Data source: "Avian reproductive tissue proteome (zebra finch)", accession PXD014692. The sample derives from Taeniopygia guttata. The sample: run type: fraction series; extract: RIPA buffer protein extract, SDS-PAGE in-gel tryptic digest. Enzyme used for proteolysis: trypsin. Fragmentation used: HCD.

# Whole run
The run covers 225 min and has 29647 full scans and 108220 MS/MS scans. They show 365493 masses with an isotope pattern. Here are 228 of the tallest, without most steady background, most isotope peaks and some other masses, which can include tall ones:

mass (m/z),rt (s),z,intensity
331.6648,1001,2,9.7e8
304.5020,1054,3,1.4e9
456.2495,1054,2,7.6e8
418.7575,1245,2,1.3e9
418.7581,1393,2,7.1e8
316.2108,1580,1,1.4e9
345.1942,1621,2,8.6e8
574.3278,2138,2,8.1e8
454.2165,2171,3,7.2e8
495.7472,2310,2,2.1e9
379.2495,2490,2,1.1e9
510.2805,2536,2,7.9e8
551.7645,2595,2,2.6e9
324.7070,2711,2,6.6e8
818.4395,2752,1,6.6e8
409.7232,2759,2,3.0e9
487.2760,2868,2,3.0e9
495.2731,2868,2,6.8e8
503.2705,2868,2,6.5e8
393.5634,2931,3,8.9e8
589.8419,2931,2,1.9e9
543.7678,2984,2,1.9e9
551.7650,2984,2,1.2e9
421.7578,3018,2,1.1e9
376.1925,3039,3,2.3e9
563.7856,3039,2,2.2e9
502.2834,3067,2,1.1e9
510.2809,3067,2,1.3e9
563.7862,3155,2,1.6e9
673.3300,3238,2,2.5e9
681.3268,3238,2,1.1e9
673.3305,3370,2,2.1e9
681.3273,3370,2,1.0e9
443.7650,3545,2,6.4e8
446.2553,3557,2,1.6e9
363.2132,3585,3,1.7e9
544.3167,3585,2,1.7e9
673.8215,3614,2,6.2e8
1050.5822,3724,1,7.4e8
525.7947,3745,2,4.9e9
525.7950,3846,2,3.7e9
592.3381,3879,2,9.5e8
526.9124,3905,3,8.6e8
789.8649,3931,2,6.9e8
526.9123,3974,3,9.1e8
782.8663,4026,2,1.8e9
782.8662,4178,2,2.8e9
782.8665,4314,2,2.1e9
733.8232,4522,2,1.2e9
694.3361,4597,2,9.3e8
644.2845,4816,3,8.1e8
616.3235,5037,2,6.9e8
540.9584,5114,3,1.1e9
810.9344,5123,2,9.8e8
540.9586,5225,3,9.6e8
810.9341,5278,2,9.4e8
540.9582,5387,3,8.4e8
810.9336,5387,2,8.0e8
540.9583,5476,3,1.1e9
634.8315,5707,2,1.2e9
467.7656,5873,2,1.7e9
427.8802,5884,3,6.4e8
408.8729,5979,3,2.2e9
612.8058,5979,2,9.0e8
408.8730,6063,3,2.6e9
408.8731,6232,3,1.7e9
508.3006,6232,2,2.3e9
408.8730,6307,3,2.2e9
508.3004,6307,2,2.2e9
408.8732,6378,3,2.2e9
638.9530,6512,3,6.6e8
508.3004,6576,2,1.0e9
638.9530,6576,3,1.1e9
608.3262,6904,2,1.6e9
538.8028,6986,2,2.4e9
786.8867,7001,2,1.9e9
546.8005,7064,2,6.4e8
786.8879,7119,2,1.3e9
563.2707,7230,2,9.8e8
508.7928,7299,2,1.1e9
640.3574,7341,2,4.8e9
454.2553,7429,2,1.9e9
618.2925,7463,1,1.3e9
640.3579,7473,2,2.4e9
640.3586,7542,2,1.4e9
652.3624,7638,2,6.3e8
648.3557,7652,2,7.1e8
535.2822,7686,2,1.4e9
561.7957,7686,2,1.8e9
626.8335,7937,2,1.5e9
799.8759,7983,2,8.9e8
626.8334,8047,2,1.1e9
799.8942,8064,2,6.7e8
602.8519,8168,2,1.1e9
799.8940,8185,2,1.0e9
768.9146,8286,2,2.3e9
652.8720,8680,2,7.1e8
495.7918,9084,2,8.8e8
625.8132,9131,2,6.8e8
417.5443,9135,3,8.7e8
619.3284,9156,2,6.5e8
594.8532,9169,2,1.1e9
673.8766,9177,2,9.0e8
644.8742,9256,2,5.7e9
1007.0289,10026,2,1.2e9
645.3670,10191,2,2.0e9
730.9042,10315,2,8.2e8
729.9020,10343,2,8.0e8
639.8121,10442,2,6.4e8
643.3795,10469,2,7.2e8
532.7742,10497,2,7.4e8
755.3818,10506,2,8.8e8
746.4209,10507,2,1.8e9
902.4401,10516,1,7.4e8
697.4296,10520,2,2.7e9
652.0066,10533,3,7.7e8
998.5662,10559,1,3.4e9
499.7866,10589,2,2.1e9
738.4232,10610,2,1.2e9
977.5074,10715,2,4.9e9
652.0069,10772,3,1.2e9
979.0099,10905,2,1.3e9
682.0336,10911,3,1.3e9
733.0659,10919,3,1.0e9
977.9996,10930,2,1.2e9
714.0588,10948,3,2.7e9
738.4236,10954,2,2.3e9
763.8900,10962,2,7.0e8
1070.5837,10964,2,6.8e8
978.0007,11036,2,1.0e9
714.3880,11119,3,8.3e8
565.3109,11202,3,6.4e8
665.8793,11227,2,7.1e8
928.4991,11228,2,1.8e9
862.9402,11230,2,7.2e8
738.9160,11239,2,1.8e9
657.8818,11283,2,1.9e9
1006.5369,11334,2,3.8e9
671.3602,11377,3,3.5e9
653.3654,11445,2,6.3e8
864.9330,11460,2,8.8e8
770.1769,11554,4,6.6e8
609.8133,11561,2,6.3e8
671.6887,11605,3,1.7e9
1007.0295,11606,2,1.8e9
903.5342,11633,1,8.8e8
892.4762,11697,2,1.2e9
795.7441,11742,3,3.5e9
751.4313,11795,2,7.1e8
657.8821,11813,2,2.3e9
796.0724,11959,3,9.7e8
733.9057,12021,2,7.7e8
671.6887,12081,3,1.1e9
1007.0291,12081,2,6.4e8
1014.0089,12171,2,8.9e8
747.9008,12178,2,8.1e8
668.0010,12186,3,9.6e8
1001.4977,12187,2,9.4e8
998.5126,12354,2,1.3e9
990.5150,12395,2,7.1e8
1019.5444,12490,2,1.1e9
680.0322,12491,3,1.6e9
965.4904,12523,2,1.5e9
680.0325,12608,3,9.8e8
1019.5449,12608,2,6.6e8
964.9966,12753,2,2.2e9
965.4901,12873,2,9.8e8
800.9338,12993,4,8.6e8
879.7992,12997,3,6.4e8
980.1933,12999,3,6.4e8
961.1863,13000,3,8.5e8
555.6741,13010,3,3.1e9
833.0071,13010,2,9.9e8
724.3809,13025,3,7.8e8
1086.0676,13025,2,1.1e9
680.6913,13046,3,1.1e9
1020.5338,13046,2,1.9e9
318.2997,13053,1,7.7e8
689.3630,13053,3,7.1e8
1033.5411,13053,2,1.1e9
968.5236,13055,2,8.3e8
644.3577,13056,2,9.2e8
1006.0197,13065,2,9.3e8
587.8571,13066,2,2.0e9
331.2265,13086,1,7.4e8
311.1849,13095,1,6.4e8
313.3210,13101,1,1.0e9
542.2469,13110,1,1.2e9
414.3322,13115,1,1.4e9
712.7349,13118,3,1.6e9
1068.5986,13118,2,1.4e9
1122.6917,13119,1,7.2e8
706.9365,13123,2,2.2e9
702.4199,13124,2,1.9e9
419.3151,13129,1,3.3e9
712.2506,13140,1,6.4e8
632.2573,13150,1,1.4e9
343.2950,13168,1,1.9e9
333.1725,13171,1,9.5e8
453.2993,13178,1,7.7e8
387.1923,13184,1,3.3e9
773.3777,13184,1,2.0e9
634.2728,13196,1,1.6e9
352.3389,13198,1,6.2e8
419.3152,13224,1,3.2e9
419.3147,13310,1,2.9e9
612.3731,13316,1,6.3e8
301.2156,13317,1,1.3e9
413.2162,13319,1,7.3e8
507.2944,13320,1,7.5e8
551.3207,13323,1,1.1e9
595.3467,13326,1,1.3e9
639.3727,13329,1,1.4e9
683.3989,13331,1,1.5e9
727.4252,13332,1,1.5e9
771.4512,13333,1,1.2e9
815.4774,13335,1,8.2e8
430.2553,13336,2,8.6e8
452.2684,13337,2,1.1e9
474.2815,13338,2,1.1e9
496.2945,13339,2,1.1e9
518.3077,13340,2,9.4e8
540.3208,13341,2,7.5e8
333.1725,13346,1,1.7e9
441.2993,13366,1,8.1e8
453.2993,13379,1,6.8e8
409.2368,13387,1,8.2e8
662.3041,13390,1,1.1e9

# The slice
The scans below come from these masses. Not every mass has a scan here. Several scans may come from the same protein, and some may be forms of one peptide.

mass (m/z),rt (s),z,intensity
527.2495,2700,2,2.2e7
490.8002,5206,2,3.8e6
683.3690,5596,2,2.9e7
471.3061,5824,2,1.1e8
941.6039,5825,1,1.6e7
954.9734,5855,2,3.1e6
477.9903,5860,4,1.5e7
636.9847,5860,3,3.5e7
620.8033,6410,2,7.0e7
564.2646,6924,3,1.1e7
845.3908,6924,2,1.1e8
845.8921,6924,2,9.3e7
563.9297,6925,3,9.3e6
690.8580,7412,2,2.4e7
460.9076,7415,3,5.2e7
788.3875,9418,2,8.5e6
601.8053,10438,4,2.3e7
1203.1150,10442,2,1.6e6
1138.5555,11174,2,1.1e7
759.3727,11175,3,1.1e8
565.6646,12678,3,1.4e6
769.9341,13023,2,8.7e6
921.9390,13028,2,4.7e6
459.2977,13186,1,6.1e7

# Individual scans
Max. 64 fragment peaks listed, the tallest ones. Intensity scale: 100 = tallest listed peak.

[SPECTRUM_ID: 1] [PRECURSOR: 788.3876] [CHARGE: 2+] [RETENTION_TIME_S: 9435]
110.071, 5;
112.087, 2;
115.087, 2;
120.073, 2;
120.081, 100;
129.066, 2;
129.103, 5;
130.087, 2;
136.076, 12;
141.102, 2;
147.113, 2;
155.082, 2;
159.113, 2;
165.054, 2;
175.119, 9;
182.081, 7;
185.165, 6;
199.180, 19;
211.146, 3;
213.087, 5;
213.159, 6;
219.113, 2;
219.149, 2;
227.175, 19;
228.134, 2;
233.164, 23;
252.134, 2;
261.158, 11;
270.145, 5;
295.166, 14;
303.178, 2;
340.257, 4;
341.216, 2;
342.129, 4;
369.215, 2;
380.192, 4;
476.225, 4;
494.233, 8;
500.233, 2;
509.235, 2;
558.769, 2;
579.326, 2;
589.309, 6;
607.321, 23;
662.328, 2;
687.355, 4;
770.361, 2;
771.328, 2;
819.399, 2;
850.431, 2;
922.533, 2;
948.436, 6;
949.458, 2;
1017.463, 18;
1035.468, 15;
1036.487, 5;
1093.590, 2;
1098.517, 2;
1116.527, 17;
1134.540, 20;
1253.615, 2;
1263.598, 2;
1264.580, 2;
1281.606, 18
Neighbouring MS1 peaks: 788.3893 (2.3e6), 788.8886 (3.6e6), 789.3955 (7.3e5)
Suggested sequence: ELHNLPDESVFIY (very high, 99%)
Peak assignments:
m/z 110.07: imm(H)
m/z 120.08: imm(F)
m/z 136.08: imm(Y)
m/z 182.08: y1
m/z 211.15: int(LP)
m/z 213.09: int(PD)
m/z 228.13: int(NL)
m/z 233.16: int(FI-CO)
m/z 261.16: int(FI)
m/z 295.17: y2
m/z 342.13: int(PDE)
m/z 380.19: b3
m/z 476.23: b4-H2O
m/z 494.23: b4
m/z 509.24: b9-H2O^2
m/z 558.77: b10-H2O^2
m/z 579.33: a5
m/z 589.31: b5-H2O
m/z 607.32: b5
m/z 687.36: b6-NH3
m/z 819.40: b7
m/z 948.44: b8
m/z 1017.46: b9-H2O
m/z 1035.47: b9
m/z 1116.53: b10-H2O
m/z 1134.54: b10
m/z 1253.62: a11
m/z 1263.60: b11-H2O
m/z 1264.58: b11-NH3
m/z 1281.61: b11

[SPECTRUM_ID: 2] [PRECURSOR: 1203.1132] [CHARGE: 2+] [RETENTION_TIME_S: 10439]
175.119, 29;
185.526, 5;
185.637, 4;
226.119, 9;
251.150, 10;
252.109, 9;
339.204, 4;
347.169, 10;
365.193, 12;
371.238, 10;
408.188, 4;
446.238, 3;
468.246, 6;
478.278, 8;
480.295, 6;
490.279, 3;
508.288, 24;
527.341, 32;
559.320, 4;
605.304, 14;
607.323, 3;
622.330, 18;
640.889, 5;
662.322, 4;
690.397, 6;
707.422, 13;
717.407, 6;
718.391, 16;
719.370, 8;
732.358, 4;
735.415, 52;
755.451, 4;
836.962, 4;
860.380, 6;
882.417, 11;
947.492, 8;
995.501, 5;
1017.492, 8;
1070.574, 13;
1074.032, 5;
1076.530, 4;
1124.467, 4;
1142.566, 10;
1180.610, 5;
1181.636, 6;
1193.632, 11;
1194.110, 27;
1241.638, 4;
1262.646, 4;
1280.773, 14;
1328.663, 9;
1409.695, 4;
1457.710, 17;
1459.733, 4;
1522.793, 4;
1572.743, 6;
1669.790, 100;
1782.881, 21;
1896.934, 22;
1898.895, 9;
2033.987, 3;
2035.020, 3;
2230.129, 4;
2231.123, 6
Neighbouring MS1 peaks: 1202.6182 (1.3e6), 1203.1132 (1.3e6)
Suggested sequence: KELHNLPDESVFIYC[+57.0215]LVGDR isolated at M+1 (high, 90%)
Peak assignments:
m/z 175.12: y1
m/z 251.15: int(LH)
m/z 252.11: int(HN)
m/z 347.17: y3
m/z 365.19: int(LHN)
m/z 446.24: y4
m/z 478.28: int(LHNL)
m/z 480.30: a4
m/z 490.28: b4-H2O
m/z 508.29: b4
m/z 559.32: y5
m/z 605.30: b5-NH3
m/z 622.33: b5
m/z 707.42: a6
m/z 717.41: b6-H2O
m/z 718.39: b6-NH3
m/z 735.42: b6
m/z 882.42: y7
m/z 947.49: b8
m/z 995.50: y8
m/z 1017.49: y17^2
m/z 1074.03: y18^2
m/z 1076.53: b9
m/z 1142.57: y9
m/z 1241.64: y10
m/z 1262.65: b11
m/z 1328.66: y11
m/z 1409.70: b12
m/z 1457.71: y12
m/z 1522.79: b13
m/z 1572.74: y13
m/z 1669.79: y14
m/z 1782.88: y15
m/z 1896.93: y16
m/z 2033.99: y17

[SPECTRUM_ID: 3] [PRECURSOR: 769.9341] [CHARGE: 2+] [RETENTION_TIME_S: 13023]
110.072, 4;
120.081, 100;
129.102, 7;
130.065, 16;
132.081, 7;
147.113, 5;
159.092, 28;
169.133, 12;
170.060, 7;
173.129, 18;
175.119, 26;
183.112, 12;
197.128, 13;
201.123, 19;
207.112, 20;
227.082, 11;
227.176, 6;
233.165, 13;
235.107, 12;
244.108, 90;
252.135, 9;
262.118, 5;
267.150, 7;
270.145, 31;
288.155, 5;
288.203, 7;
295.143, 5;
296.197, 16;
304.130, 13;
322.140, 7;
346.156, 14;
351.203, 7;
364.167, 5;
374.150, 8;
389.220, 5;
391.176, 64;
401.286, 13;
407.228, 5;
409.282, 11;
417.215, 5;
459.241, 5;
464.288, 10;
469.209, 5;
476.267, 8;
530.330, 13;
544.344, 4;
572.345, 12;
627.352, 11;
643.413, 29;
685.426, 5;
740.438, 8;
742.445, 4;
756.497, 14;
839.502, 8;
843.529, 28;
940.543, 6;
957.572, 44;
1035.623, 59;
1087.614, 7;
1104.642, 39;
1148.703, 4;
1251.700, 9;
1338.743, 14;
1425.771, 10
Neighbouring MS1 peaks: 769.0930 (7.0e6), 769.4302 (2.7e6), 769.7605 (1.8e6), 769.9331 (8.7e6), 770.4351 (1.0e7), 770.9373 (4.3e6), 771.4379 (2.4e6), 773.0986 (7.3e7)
Suggested sequence: WGFIPVVLYLGFK (high, 90%)
Peak assignments:
m/z 120.08: imm(F)
m/z 129.10: y1-H2O
m/z 147.11: y1
m/z 159.09: imm(W)
m/z 244.11: b2
m/z 296.20: int(PVV)
m/z 351.20: y3
m/z 391.18: b3
m/z 409.28: int(IPVV)
m/z 464.29: y4
m/z 572.35: int(PVVLY)
m/z 627.35: y5
m/z 685.43: int(PVVLYL)
m/z 740.44: y6
m/z 839.50: y7
m/z 1035.62: y9
m/z 1148.70: y10

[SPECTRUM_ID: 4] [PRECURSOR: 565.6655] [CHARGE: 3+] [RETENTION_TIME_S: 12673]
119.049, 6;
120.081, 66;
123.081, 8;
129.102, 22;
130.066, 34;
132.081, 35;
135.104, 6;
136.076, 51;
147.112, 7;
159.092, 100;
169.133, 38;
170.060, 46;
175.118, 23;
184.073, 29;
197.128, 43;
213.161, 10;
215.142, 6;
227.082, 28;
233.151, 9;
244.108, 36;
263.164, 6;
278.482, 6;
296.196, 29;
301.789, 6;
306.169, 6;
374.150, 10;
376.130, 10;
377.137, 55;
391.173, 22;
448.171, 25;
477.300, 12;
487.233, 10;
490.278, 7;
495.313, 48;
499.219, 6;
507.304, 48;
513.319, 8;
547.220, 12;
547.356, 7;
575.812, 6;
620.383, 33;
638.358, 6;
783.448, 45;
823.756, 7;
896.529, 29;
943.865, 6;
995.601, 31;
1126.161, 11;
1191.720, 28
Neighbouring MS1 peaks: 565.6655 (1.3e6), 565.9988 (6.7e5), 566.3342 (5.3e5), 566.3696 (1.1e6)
Relative to scan 3, this peptide measures about 156.12 Da heavier. The peaks in common include scan 3's b2 and b3. Moved by the same mass: that scan's y7 to 995.60 (y8 here), y9 to 1191.72 (y10 here).
Suggested sequence: WGFIPVVLYLGFKR (very high, 99%)
Peak assignments:
m/z 120.08: imm(F)
m/z 136.08: imm(Y)
m/z 159.09: imm(W)
m/z 169.13: int(PV-CO)
m/z 175.12: y1
m/z 197.13: int(PV)
m/z 213.16: int(VL)
m/z 244.11: b2
m/z 296.20: int(PVV)
m/z 391.17: b3
m/z 490.28: y4-NH3
m/z 507.30: y4
m/z 620.38: y5
m/z 783.45: y6
m/z 896.53: y7
m/z 995.60: y8
m/z 1191.72: y10

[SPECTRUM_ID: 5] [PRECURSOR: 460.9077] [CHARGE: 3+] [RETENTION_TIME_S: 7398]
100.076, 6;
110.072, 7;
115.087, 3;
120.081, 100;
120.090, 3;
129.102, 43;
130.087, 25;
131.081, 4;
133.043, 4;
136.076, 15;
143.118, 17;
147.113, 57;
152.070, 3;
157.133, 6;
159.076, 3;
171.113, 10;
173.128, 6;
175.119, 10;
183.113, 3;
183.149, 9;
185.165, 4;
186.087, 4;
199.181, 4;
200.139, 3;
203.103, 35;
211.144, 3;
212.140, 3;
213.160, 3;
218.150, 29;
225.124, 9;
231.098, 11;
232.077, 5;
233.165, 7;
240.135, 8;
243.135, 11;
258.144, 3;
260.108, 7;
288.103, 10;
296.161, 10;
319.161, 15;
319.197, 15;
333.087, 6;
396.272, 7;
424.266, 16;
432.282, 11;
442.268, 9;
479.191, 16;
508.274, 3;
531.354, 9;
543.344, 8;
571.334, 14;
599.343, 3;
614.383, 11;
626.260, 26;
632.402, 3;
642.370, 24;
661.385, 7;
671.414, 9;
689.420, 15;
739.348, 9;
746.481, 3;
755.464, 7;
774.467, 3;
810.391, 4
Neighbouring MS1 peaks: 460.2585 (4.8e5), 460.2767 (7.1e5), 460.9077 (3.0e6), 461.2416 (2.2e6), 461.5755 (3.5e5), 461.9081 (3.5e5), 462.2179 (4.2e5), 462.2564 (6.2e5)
Suggested sequence: GRPIFALFC[+57.0215]GDK (very high, 99%)
Peak assignments:
m/z 120.08: imm(F)
m/z 129.10: y1-H2O
m/z 130.09: y1-NH3
m/z 133.04: imm(C(cam))
m/z 147.11: y1
m/z 183.15: int(PI-CO)
m/z 211.14: int(PI)
m/z 319.16: y3
m/z 333.09: int(C[+57.0215]GD)
m/z 396.27: a4
m/z 424.27: b4
m/z 479.19: y4
m/z 571.33: b5
m/z 626.26: y5
m/z 642.37: b6
m/z 739.35: y6

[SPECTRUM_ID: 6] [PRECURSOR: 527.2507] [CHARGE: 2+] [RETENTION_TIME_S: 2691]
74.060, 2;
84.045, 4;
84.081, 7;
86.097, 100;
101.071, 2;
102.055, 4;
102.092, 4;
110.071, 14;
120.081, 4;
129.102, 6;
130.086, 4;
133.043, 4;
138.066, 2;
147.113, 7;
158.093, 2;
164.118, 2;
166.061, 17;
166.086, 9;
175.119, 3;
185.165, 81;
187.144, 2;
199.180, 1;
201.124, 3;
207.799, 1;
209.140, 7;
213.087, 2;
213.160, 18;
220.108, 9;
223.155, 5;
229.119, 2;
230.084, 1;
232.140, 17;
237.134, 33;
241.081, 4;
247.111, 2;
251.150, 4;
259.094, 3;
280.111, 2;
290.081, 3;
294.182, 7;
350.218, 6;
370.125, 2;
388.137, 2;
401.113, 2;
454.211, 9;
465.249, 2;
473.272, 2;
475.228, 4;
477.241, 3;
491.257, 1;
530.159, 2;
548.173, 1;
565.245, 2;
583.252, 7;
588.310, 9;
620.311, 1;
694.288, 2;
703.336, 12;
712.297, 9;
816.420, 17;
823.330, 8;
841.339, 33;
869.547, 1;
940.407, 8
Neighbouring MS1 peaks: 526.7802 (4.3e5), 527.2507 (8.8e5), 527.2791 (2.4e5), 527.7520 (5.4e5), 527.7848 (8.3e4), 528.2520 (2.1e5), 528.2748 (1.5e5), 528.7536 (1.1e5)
Suggested sequence: LVEEEC[+57.0215]FK (very high, 99%)
Peak assignments:
m/z 84.05: imm(E-H2O)
m/z 84.08: imm(K-NH3)
m/z 86.10: imm(L/I)
m/z 102.06: imm(E)
m/z 120.08: imm(F)
m/z 129.10: y1-H2O
m/z 130.09: y1-NH3
m/z 133.04: imm(C(cam))
m/z 147.11: y1
m/z 185.17: a2
m/z 201.12: int(VE-CO)
m/z 213.16: b2
m/z 229.12: int(VE)
m/z 241.08: int(EE-H2O)
m/z 259.09: int(EE)
m/z 290.08: int(EC[+57.0215])
m/z 294.18: y2
m/z 370.13: int(EEE-H2O)
m/z 388.14: int(EEE)
m/z 454.21: y3
m/z 565.25: y4-H2O
m/z 583.25: y4
m/z 694.29: y5-H2O
m/z 712.30: y5
m/z 823.33: y6-H2O
m/z 841.34: y6
m/z 940.41: y7
Probably mixed in: VHIDIGADGR, 2+, precursor 526.78. Ions: y1 175.12, y2 232.14, b2 237.13, b3 350.22, b4 465.25, y5 475.23, y6 588.31, y7 703.34, y8 816.42

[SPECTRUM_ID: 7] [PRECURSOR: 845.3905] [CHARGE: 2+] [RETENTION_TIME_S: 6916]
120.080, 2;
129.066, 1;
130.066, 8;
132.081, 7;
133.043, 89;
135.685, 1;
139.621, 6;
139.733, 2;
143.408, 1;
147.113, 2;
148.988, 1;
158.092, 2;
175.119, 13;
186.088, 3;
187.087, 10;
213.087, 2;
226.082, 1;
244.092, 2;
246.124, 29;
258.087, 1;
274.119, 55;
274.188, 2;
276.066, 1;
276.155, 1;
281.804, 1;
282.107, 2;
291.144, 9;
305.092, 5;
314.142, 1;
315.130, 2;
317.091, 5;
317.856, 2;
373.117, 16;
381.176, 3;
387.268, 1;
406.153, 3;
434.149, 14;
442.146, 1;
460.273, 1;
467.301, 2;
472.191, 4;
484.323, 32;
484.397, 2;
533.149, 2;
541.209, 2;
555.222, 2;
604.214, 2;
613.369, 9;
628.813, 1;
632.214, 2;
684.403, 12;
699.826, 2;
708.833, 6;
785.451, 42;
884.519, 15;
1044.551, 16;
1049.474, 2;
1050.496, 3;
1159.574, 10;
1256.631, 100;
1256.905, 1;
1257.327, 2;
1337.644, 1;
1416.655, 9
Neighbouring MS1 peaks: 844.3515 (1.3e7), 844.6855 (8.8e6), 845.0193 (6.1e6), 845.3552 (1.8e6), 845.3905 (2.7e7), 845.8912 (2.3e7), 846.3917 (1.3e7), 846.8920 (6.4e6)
Suggested sequence: SWC[+57.0215]PDC[+57.0215]VTAEPIVR (very high, 99%)
Peak assignments:
m/z 133.04: imm(C(cam))
m/z 158.09: y1-NH3
m/z 175.12: y1
m/z 213.09: int(PD)
m/z 246.12: a2
m/z 274.12: b2
m/z 274.19: y2
m/z 276.07: int(DC[+57.0215])
m/z 373.12: int(C[+57.0215]PD)
m/z 387.27: y3
m/z 406.15: a3
m/z 434.15: b3
m/z 467.30: y4-NH3
m/z 484.32: y4
m/z 533.15: int(C[+57.0215]PDC[+57.0215])
m/z 613.37: y5
m/z 628.81: y11^2
m/z 684.40: y6
m/z 699.83: y12-H2O^2
m/z 708.83: y12^2
m/z 785.45: y7
m/z 884.52: y8
m/z 1044.55: y9
m/z 1159.57: y10
m/z 1256.63: y11
m/z 1416.66: y12

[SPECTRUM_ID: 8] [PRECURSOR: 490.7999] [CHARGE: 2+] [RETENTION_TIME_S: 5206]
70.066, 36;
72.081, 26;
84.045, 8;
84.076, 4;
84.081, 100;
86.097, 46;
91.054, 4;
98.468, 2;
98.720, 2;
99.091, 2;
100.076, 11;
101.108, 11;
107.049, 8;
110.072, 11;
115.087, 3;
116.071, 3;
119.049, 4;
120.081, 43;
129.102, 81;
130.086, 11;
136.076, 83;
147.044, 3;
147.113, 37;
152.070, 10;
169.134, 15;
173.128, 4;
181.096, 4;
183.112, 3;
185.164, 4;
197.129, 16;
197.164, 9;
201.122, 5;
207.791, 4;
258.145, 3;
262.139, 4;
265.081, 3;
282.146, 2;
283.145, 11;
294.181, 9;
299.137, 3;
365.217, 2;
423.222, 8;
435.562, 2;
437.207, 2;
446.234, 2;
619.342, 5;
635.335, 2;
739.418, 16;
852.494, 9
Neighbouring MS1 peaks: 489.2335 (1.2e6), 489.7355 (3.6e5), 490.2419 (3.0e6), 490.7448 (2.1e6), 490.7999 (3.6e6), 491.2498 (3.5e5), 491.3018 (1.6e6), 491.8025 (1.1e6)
Suggested sequence: no peptide assigned

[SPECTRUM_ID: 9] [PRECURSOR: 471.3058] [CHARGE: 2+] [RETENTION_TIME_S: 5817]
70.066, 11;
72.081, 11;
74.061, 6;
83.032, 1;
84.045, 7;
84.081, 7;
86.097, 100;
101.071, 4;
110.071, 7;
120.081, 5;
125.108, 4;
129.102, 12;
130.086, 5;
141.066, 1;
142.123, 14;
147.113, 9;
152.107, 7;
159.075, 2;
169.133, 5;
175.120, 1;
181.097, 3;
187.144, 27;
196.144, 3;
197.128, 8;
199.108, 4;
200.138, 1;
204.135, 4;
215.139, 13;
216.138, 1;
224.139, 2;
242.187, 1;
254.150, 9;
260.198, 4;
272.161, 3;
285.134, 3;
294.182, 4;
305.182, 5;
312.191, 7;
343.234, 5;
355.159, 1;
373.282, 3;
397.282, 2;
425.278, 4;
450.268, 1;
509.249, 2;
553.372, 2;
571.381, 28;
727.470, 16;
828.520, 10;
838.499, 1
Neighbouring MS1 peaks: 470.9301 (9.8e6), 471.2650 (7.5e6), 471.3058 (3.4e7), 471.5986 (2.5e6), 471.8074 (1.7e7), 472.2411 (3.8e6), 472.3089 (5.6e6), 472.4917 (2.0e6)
Suggested sequence: LTGVPTLLK (very high, 99%)
Peak assignments:
m/z 70.07: imm(P)
m/z 72.08: imm(V)
m/z 74.06: imm(T)
m/z 84.08: imm(K-NH3)
m/z 86.10: imm(L/I)
m/z 129.10: y1-H2O
m/z 130.09: y1-NH3
m/z 141.07: int(TG-H2O)
m/z 147.11: y1
m/z 159.08: int(TG)
m/z 181.10: int(PT-H2O)
m/z 187.14: a2
m/z 197.13: b2-H2O
m/z 199.11: int(PT)
m/z 215.14: b2
m/z 242.19: y2-H2O
m/z 254.15: b3-H2O
m/z 260.20: y2
m/z 272.16: b3
m/z 294.18: int(PTL-H2O)
m/z 312.19: int(PTL)
m/z 373.28: y3
m/z 425.28: int(PTLL)
m/z 450.27: b5-H2O
m/z 553.37: y5-H2O
m/z 571.38: y5
m/z 727.47: y7
m/z 828.52: y8

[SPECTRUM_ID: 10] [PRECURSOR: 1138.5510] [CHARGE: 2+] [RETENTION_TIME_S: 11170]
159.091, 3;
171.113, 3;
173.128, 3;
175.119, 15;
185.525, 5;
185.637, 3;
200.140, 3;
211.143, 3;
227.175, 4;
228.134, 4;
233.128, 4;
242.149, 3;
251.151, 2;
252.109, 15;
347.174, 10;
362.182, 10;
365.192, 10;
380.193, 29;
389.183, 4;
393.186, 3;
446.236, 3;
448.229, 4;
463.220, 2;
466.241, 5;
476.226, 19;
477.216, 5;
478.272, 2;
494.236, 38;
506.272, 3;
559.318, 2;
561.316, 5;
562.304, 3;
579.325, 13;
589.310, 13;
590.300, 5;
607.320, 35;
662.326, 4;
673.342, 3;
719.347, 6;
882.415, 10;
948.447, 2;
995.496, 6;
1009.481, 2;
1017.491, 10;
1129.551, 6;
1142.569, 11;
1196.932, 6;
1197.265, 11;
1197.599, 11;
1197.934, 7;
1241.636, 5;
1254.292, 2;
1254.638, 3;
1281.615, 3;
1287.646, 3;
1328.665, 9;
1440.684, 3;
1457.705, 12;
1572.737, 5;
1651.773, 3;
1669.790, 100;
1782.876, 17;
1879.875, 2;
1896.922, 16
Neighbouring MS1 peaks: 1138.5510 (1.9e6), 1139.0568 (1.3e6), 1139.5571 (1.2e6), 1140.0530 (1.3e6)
Against scan 1, this peptide measures about 700.33 Da heavier. Recurring here: scan 1's b3, b4, b5, b8 and b11. Moved by the same mass: that scan's y1 to 882.42 (y7 here), y2 to 995.50 (y8 here).
Suggested sequence: ELHNLPDESVFIYC[+57.0215]LVGDR (very high, 99%)
Peak assignments:
m/z 175.12: y1
m/z 200.14: int(NL-CO)
m/z 211.14: int(LP)
m/z 228.13: int(NL)
m/z 251.15: int(LH)
m/z 252.11: int(HN)
m/z 362.18: b3-H2O
m/z 365.19: int(LHN)
m/z 380.19: b3
m/z 446.24: y4
m/z 463.22: int(ESVF)
m/z 466.24: a4
m/z 476.23: b4-H2O
m/z 494.24: b4
m/z 559.32: y5
m/z 579.33: a5
m/z 589.31: b5-H2O
m/z 590.30: b5-NH3
m/z 607.32: b5
m/z 719.35: y6
m/z 882.42: y7
m/z 948.45: b8
m/z 995.50: y8
m/z 1017.49: y17^2
m/z 1129.55: precursor-H2O^2
m/z 1142.57: y9
m/z 1241.64: y10
m/z 1281.62: b11
m/z 1328.67: y11
m/z 1440.68: y12-NH3
m/z 1457.71: y12
m/z 1572.74: y13
m/z 1651.77: y14-H2O
m/z 1669.79: y14
m/z 1782.88: y15
m/z 1879.88: y16-NH3
m/z 1896.92: y16

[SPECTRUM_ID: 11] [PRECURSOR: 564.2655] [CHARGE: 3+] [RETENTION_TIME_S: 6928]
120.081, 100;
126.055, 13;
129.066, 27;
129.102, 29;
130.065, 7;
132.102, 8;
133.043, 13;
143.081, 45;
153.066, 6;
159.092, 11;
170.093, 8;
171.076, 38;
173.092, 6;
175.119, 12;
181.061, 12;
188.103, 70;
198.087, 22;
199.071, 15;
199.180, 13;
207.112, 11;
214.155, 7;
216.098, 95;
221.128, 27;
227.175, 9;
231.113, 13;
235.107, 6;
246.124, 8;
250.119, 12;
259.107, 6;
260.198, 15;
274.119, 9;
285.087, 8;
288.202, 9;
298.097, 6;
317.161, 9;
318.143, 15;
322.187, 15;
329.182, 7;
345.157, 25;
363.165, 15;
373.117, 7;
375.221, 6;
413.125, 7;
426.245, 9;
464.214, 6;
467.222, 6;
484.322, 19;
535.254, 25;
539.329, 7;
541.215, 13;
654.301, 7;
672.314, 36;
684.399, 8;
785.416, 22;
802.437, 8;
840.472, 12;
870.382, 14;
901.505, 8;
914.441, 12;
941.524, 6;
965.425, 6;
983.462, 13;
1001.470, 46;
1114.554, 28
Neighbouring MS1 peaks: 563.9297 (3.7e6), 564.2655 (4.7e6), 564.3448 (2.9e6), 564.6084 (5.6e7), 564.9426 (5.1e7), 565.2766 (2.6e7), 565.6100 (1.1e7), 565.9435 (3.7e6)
Suggested sequence: SWC[+57.0215]PDC[+57.0215]VTAEPIVR isolated at M+1 (low, 40%)
Peak assignments:
m/z 133.04: imm(C(cam))
m/z 159.09: imm(W)
m/z 175.12: y1
m/z 246.12: a2
m/z 274.12: b2
m/z 484.32: y4
m/z 684.40: y6

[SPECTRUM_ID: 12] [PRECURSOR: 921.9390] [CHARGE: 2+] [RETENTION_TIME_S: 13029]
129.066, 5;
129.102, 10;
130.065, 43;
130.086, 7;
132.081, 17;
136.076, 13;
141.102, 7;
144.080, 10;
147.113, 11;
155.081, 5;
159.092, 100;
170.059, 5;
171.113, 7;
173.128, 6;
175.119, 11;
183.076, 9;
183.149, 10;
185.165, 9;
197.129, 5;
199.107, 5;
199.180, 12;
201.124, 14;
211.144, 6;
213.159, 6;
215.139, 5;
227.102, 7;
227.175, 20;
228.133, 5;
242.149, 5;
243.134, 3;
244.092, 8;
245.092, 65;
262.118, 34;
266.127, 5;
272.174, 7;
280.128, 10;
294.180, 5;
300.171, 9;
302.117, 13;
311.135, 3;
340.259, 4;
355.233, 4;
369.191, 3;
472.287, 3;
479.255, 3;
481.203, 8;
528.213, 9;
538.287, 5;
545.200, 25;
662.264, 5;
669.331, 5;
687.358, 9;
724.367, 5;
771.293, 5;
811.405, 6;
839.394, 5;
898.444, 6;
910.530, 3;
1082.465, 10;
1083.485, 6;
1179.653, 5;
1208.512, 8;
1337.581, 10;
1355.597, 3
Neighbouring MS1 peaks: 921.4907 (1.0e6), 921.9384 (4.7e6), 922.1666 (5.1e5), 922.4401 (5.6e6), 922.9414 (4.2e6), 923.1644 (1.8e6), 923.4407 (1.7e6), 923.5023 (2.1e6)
Suggested sequence: GADPGM[+15.9949]PEPTIWSLLWG (high, 90%)
Peak assignments:
m/z 129.07: b2
m/z 159.09: imm(W)
m/z 244.09: b3
m/z 262.12: y2
m/z 302.12: int(PGM[+15.9949])
m/z 481.20: b6-CH4SO
m/z 528.21: int(PGM[+15.9949]PE)
m/z 538.29: int(PEPTI)
m/z 545.20: b6
m/z 724.37: int(PEPTIW)
m/z 771.29: b8
m/z 1082.47: b11
m/z 1337.58: b13-H2O
m/z 1355.60: b13

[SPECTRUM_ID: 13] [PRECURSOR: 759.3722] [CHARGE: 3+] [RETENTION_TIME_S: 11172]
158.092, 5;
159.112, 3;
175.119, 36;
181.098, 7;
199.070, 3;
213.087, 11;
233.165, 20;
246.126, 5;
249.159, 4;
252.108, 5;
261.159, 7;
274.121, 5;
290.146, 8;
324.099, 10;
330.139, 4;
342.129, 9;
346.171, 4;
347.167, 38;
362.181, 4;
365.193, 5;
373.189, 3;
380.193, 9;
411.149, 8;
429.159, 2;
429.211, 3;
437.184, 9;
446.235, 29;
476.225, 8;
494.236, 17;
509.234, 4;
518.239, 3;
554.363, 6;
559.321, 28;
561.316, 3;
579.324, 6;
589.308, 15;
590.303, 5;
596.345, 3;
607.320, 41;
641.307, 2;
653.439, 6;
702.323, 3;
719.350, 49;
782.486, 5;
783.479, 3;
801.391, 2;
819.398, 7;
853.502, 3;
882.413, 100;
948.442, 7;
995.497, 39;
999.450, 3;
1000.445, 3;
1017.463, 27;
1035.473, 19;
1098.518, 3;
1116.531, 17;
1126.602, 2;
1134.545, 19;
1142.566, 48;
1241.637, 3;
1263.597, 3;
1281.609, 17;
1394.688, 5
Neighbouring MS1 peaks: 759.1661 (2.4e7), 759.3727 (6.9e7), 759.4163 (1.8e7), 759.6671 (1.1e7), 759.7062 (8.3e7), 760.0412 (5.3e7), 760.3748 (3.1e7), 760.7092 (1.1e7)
Same neutral mass as scan 10, at another charge and at about the same time. The peaks in common include that scan's y1, y4, y5, y6, y7, y8, y9 and y10.
Suggested sequence: ELHNLPDESVFIYC[+57.0215]LVGDR (very high, 99%)
Peak assignments:
m/z 158.09: y1-NH3
m/z 175.12: y1
m/z 213.09: int(PD)
m/z 233.17: int(FI-CO)
m/z 246.13: int(C[+57.0215]L-CO)
m/z 252.11: int(HN)
m/z 261.16: int(FI)
m/z 274.12: int(C[+57.0215]L)
m/z 290.15: y2
m/z 324.10: int(YC[+57.0215])
m/z 330.14: y3-NH3
m/z 342.13: int(PDE)
m/z 347.17: y3
m/z 362.18: b3-H2O
m/z 365.19: int(LHN)
m/z 373.19: int(C[+57.0215]LV)
m/z 380.19: b3
m/z 429.16: int(PDES)
m/z 429.21: y4-NH3
m/z 437.18: int(IYC[+57.0215])
m/z 446.24: y4
m/z 476.23: b4-H2O
m/z 494.24: b4
m/z 509.23: b9-H2O^2
m/z 518.24: b9^2
m/z 559.32: y5
m/z 579.32: a5
m/z 589.31: b5-H2O
m/z 607.32: b5
m/z 641.31: b11^2
m/z 702.32: y6-NH3
m/z 719.35: y6
m/z 801.39: b7-H2O
m/z 819.40: b7
m/z 882.41: y7
m/z 948.44: b8
m/z 995.50: y8
m/z 1017.46: b9-H2O
m/z 1035.47: b9
m/z 1116.53: b10-H2O
m/z 1134.55: b10
m/z 1142.57: y9
m/z 1241.64: y10
m/z 1263.60: b11-H2O
m/z 1281.61: b11
m/z 1394.69: b12

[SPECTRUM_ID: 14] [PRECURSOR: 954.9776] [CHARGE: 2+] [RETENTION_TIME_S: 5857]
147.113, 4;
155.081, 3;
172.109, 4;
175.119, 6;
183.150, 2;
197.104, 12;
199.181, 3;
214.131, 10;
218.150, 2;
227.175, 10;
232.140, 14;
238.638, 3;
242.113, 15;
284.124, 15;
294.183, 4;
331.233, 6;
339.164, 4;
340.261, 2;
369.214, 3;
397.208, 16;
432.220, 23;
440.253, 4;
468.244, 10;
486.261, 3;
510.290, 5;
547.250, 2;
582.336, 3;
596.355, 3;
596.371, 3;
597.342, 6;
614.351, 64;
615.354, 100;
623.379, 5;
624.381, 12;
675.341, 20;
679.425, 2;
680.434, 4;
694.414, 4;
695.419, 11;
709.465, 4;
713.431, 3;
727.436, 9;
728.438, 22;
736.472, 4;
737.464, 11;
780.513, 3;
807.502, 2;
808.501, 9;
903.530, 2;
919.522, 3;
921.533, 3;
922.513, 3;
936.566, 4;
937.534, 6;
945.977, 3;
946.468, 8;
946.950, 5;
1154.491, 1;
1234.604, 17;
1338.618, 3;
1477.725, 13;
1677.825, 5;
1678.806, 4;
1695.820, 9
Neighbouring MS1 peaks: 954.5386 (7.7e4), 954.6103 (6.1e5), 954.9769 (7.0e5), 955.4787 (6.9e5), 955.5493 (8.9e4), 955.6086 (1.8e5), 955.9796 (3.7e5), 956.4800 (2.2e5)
Suggested sequence: GRPIFALFC[+57.0215]GDKDAEGR (very high, 99%)
Peak assignments:
m/z 175.12: y1
m/z 197.10: b2-NH3
m/z 214.13: b2
m/z 232.14: y2
m/z 432.22: y4
m/z 547.25: y5
m/z 675.34: y6
m/z 945.98: precursor-H2O^2
m/z 946.47: precursor-NH3^2
m/z 1154.49: y10
m/z 1234.60: b11
m/z 1338.62: y12
m/z 1477.73: b13
m/z 1677.83: b15
m/z 1678.81: y15-NH3
m/z 1695.82: y15

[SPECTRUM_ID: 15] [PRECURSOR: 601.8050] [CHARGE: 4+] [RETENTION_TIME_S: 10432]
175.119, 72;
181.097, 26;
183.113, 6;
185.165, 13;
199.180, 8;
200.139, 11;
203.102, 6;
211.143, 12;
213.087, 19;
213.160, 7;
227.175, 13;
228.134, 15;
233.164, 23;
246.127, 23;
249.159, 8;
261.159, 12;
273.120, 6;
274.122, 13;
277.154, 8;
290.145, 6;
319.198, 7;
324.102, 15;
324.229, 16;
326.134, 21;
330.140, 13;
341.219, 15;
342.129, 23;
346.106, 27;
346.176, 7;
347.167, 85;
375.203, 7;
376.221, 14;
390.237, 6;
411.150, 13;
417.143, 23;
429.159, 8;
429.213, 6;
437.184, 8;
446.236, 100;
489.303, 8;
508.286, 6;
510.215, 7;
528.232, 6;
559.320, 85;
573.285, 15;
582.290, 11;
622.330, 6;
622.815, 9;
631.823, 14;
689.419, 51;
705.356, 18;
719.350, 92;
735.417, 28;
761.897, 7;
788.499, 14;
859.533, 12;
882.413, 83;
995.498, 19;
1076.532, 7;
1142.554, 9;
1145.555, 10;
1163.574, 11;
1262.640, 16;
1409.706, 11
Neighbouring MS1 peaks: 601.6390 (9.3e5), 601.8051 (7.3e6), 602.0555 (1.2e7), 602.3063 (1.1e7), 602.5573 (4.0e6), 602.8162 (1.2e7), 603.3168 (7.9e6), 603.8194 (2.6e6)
Relative to scan 13, the neutral mass is about 128.10 Da heavier. Shared peaks include scan 13's y1, y2, y3, y4, y5, y6, y7 and y8. Moved by the same mass: scan 13's b3 to 508.29 (b4 here), b4 to 622.33 (b5 here), b5 to 735.42 (b6 here), b8 to 1076.53 (b9 here), b9 to 1163.57 (b10 here).
Suggested sequence: KELHNLPDESVFIYC[+57.0215]LVGDR (very high, 99%)
Peak assignments:
m/z 175.12: y1
m/z 185.17: int(LV-CO)
m/z 200.14: int(NL-CO)
m/z 211.14: int(LP)
m/z 213.09: int(PD)
m/z 213.16: int(LV)
m/z 228.13: int(NL)
m/z 233.16: int(FI-CO)
m/z 246.13: int(C[+57.0215]L-CO)
m/z 249.16: int(IY-CO)
m/z 261.16: int(FI)
m/z 273.12: y2-NH3
m/z 274.12: int(C[+57.0215]L)
m/z 277.15: int(IY)
m/z 290.15: y2
m/z 324.10: int(YC[+57.0215])
m/z 330.14: y3-NH3
m/z 342.13: int(PDE)
m/z 347.17: y3
m/z 429.16: int(PDES)
m/z 429.21: y4-NH3
m/z 437.18: int(IYC[+57.0215])
m/z 446.24: y4
m/z 508.29: b4
m/z 528.23: int(PDESV)
m/z 559.32: y5
m/z 573.29: b10-H2O^2
m/z 582.29: b10^2
m/z 622.33: b5
m/z 622.82: b11-H2O^2
m/z 631.82: b11^2
m/z 705.36: b12^2
m/z 719.35: y6
m/z 735.42: b6
m/z 761.90: b13^2
m/z 882.41: y7
m/z 995.50: y8
m/z 1076.53: b9
m/z 1145.56: b10-H2O
m/z 1163.57: b10
m/z 1262.64: b11
m/z 1409.71: b12

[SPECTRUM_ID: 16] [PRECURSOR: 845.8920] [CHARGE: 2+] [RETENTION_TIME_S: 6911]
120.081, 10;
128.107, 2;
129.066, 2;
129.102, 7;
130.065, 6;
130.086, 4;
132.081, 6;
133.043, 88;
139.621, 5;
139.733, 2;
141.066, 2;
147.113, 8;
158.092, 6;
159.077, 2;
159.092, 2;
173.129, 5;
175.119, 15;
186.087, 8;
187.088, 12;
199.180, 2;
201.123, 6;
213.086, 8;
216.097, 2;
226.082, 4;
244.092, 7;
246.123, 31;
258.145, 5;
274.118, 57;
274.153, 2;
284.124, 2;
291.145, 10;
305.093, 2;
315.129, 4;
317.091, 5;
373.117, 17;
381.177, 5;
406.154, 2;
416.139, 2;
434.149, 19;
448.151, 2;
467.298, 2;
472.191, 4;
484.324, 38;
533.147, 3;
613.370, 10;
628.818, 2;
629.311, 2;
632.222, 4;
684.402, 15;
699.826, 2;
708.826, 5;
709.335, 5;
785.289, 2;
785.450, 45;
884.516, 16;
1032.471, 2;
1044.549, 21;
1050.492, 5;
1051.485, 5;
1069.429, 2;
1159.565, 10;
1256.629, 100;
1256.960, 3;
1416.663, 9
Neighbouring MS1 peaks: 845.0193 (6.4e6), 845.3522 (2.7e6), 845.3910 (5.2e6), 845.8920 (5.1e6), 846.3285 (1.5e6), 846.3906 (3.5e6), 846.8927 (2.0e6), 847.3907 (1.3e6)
Suggested sequence: SWC[+57.0215]PDC[+57.0215]VTAEPIVR isolated at M+1 (very high, 99%)
Peak assignments:
m/z 133.04: imm(C(cam))
m/z 158.09: y1-NH3
m/z 159.09: imm(W)
m/z 173.13: int(VT-CO)
m/z 175.12: y1
m/z 201.12: int(VT)
m/z 213.09: int(PD)
m/z 246.12: a2
m/z 274.12: b2
m/z 373.12: int(C[+57.0215]PD)
m/z 406.15: a3
m/z 416.14: b3-H2O
m/z 434.15: b3
m/z 467.30: y4-NH3
m/z 484.32: y4
m/z 533.15: int(C[+57.0215]PDC[+57.0215])
m/z 613.37: y5
m/z 628.82: y11^2
m/z 684.40: y6
m/z 699.83: y12-H2O^2
m/z 785.45: y7
m/z 884.52: y8
m/z 1044.55: y9
m/z 1256.63: y11
m/z 1416.66: y12

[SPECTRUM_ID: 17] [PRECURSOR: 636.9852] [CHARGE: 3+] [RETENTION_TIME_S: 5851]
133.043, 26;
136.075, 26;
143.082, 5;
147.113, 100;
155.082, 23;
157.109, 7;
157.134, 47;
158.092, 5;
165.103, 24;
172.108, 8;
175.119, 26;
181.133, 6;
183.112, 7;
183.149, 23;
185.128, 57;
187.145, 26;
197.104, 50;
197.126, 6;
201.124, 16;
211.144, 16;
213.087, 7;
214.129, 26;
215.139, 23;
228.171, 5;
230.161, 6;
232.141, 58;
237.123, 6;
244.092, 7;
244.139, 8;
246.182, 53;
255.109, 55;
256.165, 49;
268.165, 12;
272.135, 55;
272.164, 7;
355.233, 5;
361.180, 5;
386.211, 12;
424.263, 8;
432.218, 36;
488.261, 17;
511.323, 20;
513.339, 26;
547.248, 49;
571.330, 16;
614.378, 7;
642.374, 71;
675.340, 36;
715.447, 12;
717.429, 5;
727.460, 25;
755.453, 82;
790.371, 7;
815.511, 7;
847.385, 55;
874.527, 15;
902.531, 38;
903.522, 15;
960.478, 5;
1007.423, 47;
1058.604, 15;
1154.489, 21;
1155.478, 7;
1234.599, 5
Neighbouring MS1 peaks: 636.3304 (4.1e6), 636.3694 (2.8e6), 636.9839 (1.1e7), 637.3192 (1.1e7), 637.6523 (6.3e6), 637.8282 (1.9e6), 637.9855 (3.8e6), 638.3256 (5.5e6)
The same neutral mass as scan 14, in a different charge state and at about the same time. Recurring here: that scan's b2, b11, y1, y2, y4, y5, y6 and y10.
Suggested sequence: GRPIFALFC[+57.0215]GDKDAEGR (very high, 99%)
Peak assignments:
m/z 133.04: imm(C(cam))
m/z 157.11: y1-H2O
m/z 157.13: int(AL-CO)
m/z 158.09: y1-NH3
m/z 175.12: y1
m/z 183.15: int(PI-CO)
m/z 185.13: int(AL)
m/z 197.10: b2-NH3
m/z 211.14: int(PI)
m/z 214.13: b2
m/z 232.14: y2
m/z 361.18: y3
m/z 424.26: b4
m/z 432.22: y4
m/z 547.25: y5
m/z 571.33: b5
m/z 614.38: a6
m/z 642.37: b6
m/z 675.34: y6
m/z 727.46: a7
m/z 755.45: b7
m/z 790.37: y7
m/z 847.39: y8
m/z 874.53: a8
m/z 902.53: b8
m/z 1007.42: y9
m/z 1154.49: y10
m/z 1234.60: b11

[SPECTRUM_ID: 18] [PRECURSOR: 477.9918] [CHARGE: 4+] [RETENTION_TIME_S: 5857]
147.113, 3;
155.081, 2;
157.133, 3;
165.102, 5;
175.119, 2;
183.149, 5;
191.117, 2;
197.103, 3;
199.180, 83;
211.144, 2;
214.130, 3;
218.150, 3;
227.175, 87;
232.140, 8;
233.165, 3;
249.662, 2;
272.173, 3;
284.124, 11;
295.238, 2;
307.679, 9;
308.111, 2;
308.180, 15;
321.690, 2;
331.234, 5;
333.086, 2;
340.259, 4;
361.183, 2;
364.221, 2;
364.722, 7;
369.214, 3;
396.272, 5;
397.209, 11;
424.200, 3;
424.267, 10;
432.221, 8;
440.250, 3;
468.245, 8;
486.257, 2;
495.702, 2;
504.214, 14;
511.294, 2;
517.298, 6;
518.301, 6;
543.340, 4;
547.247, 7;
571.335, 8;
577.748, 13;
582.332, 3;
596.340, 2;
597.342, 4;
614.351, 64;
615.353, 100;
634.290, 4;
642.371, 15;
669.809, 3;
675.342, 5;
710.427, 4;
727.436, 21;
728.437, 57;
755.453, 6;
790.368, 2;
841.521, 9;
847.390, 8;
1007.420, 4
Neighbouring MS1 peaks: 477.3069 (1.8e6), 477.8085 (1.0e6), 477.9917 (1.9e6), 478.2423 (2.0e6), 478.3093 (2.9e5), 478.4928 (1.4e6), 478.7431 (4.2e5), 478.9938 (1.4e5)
The same neutral mass as scan 14, at another charge and at about the same time. Recurring here: scan 14's b2, y1, y2, y4, y5 and y6.
Suggested sequence: GRPIFALFC[+57.0215]GDKDAEGR (very high, 99%)
Peak assignments:
m/z 175.12: y1
m/z 197.10: b2-NH3
m/z 214.13: b2
m/z 232.14: y2
m/z 321.69: b6^2
m/z 361.18: y3
m/z 396.27: a4
m/z 424.20: y8^2
m/z 424.27: b4
m/z 432.22: y4
m/z 495.70: y9-NH3^2
m/z 504.21: y9^2
m/z 543.34: a5
m/z 547.25: y5
m/z 571.34: b5
m/z 577.75: y10^2
m/z 634.29: y11^2
m/z 642.37: b6
m/z 669.81: y12^2
m/z 675.34: y6
m/z 755.45: b7
m/z 790.37: y7
m/z 847.39: y8
m/z 1007.42: y9

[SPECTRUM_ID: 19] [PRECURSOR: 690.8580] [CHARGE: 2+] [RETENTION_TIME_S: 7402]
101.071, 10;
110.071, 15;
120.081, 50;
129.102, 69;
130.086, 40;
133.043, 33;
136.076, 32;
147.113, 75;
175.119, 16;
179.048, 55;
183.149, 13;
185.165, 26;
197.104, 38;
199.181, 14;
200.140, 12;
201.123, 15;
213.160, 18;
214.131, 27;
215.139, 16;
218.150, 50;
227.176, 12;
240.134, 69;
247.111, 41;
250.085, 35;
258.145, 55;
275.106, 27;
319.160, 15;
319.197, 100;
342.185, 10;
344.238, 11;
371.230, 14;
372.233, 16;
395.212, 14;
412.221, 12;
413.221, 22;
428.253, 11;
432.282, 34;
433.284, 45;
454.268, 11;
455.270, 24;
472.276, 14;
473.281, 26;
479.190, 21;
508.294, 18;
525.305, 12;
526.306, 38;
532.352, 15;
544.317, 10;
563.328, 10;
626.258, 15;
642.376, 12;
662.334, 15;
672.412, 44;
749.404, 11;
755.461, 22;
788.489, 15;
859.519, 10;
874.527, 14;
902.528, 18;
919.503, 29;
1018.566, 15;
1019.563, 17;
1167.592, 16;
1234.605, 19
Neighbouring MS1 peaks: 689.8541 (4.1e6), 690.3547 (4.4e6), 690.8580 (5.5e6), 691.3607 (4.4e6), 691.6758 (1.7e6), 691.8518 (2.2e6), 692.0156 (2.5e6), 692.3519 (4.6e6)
The same neutral mass as scan 5, in a different charge state and at about the same time. Shared peaks include scan 5's b6, y1, y3, y4 and y5.
Suggested sequence: GRPIFALFC[+57.0215]GDK (very high, 99%)
Peak assignments:
m/z 120.08: imm(F)
m/z 129.10: y1-H2O
m/z 130.09: y1-NH3
m/z 133.04: imm(C(cam))
m/z 147.11: y1
m/z 197.10: b2-NH3
m/z 214.13: b2
m/z 319.16: y3
m/z 479.19: y4
m/z 626.26: y5
m/z 642.38: b6
m/z 662.33: y11^2
m/z 755.46: b7
m/z 874.53: a8
m/z 902.53: b8
m/z 1167.59: y10
m/z 1234.61: b11

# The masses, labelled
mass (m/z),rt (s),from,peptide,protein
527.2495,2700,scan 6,LVEEEC[+57.0215]FK,Thioredoxin domain-containing protein 17 (B5G017)
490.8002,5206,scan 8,unknown,-
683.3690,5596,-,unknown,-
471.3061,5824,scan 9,LTGVPTLLK,Thioredoxin domain-containing protein 17 (B5G017)
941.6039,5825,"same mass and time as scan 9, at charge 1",LTGVPTLLK,Thioredoxin domain-containing protein 17 (B5G017)
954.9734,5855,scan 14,GRPIFALFC[+57.0215]GDKDAEGR,Thioredoxin domain-containing protein 17 (B5G017)
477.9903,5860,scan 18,GRPIFALFC[+57.0215]GDKDAEGR,Thioredoxin domain-containing protein 17 (B5G017)
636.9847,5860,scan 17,GRPIFALFC[+57.0215]GDKDAEGR,Thioredoxin domain-containing protein 17 (B5G017)
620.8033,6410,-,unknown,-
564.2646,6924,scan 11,SWC[+57.0215]PDC[+57.0215]VTAEPIVR isolated at M+1 (only a guess),"Thioredoxin domain-containing protein 17 (B5G017), if the peptide is right"
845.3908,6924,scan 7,SWC[+57.0215]PDC[+57.0215]VTAEPIVR,Thioredoxin domain-containing protein 17 (B5G017)
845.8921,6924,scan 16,SWC[+57.0215]PDC[+57.0215]VTAEPIVR isolated at M+1,Thioredoxin domain-containing protein 17 (B5G017)
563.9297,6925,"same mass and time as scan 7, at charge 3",SWC[+57.0215]PDC[+57.0215]VTAEPIVR,Thioredoxin domain-containing protein 17 (B5G017)
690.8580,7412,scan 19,GRPIFALFC[+57.0215]GDK,Thioredoxin domain-containing protein 17 (B5G017)
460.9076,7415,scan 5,GRPIFALFC[+57.0215]GDK,Thioredoxin domain-containing protein 17 (B5G017)
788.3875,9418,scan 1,ELHNLPDESVFIY,Thioredoxin domain-containing protein 17 (B5G017)
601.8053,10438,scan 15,KELHNLPDESVFIYC[+57.0215]LVGDR,Thioredoxin domain-containing protein 17 (B5G017)
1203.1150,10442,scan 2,KELHNLPDESVFIYC[+57.0215]LVGDR isolated at M+1,Thioredoxin domain-containing protein 17 (B5G017)
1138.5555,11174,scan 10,ELHNLPDESVFIYC[+57.0215]LVGDR,Thioredoxin domain-containing protein 17 (B5G017)
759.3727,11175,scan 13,ELHNLPDESVFIYC[+57.0215]LVGDR,Thioredoxin domain-containing protein 17 (B5G017)
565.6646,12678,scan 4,WGFIPVVLYLGFKR,TOMM7
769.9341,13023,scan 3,WGFIPVVLYLGFK,TOMM7
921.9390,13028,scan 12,GADPGM[+15.9949]PEPTIWSLLWG,TOMM7
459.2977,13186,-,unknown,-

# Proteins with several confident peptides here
- Scans 1, 2, 5, 6, 7, 9, 10, 13, 14, 15, 16, 17, 18 and 19: 8 peptides of Thioredoxin domain-containing protein 17 (B5G017). These scans cover residues 23-73, 89-97 and 104-111 of its 122 residues. Scan 11 may belong here too.
- Scans 3, 4 and 12: 3 peptides of Mitochondrial import receptor subunit TOM7 homolog (TOMM7, A0A674GC52). These scans cover residues 172-202 of its 202 residues.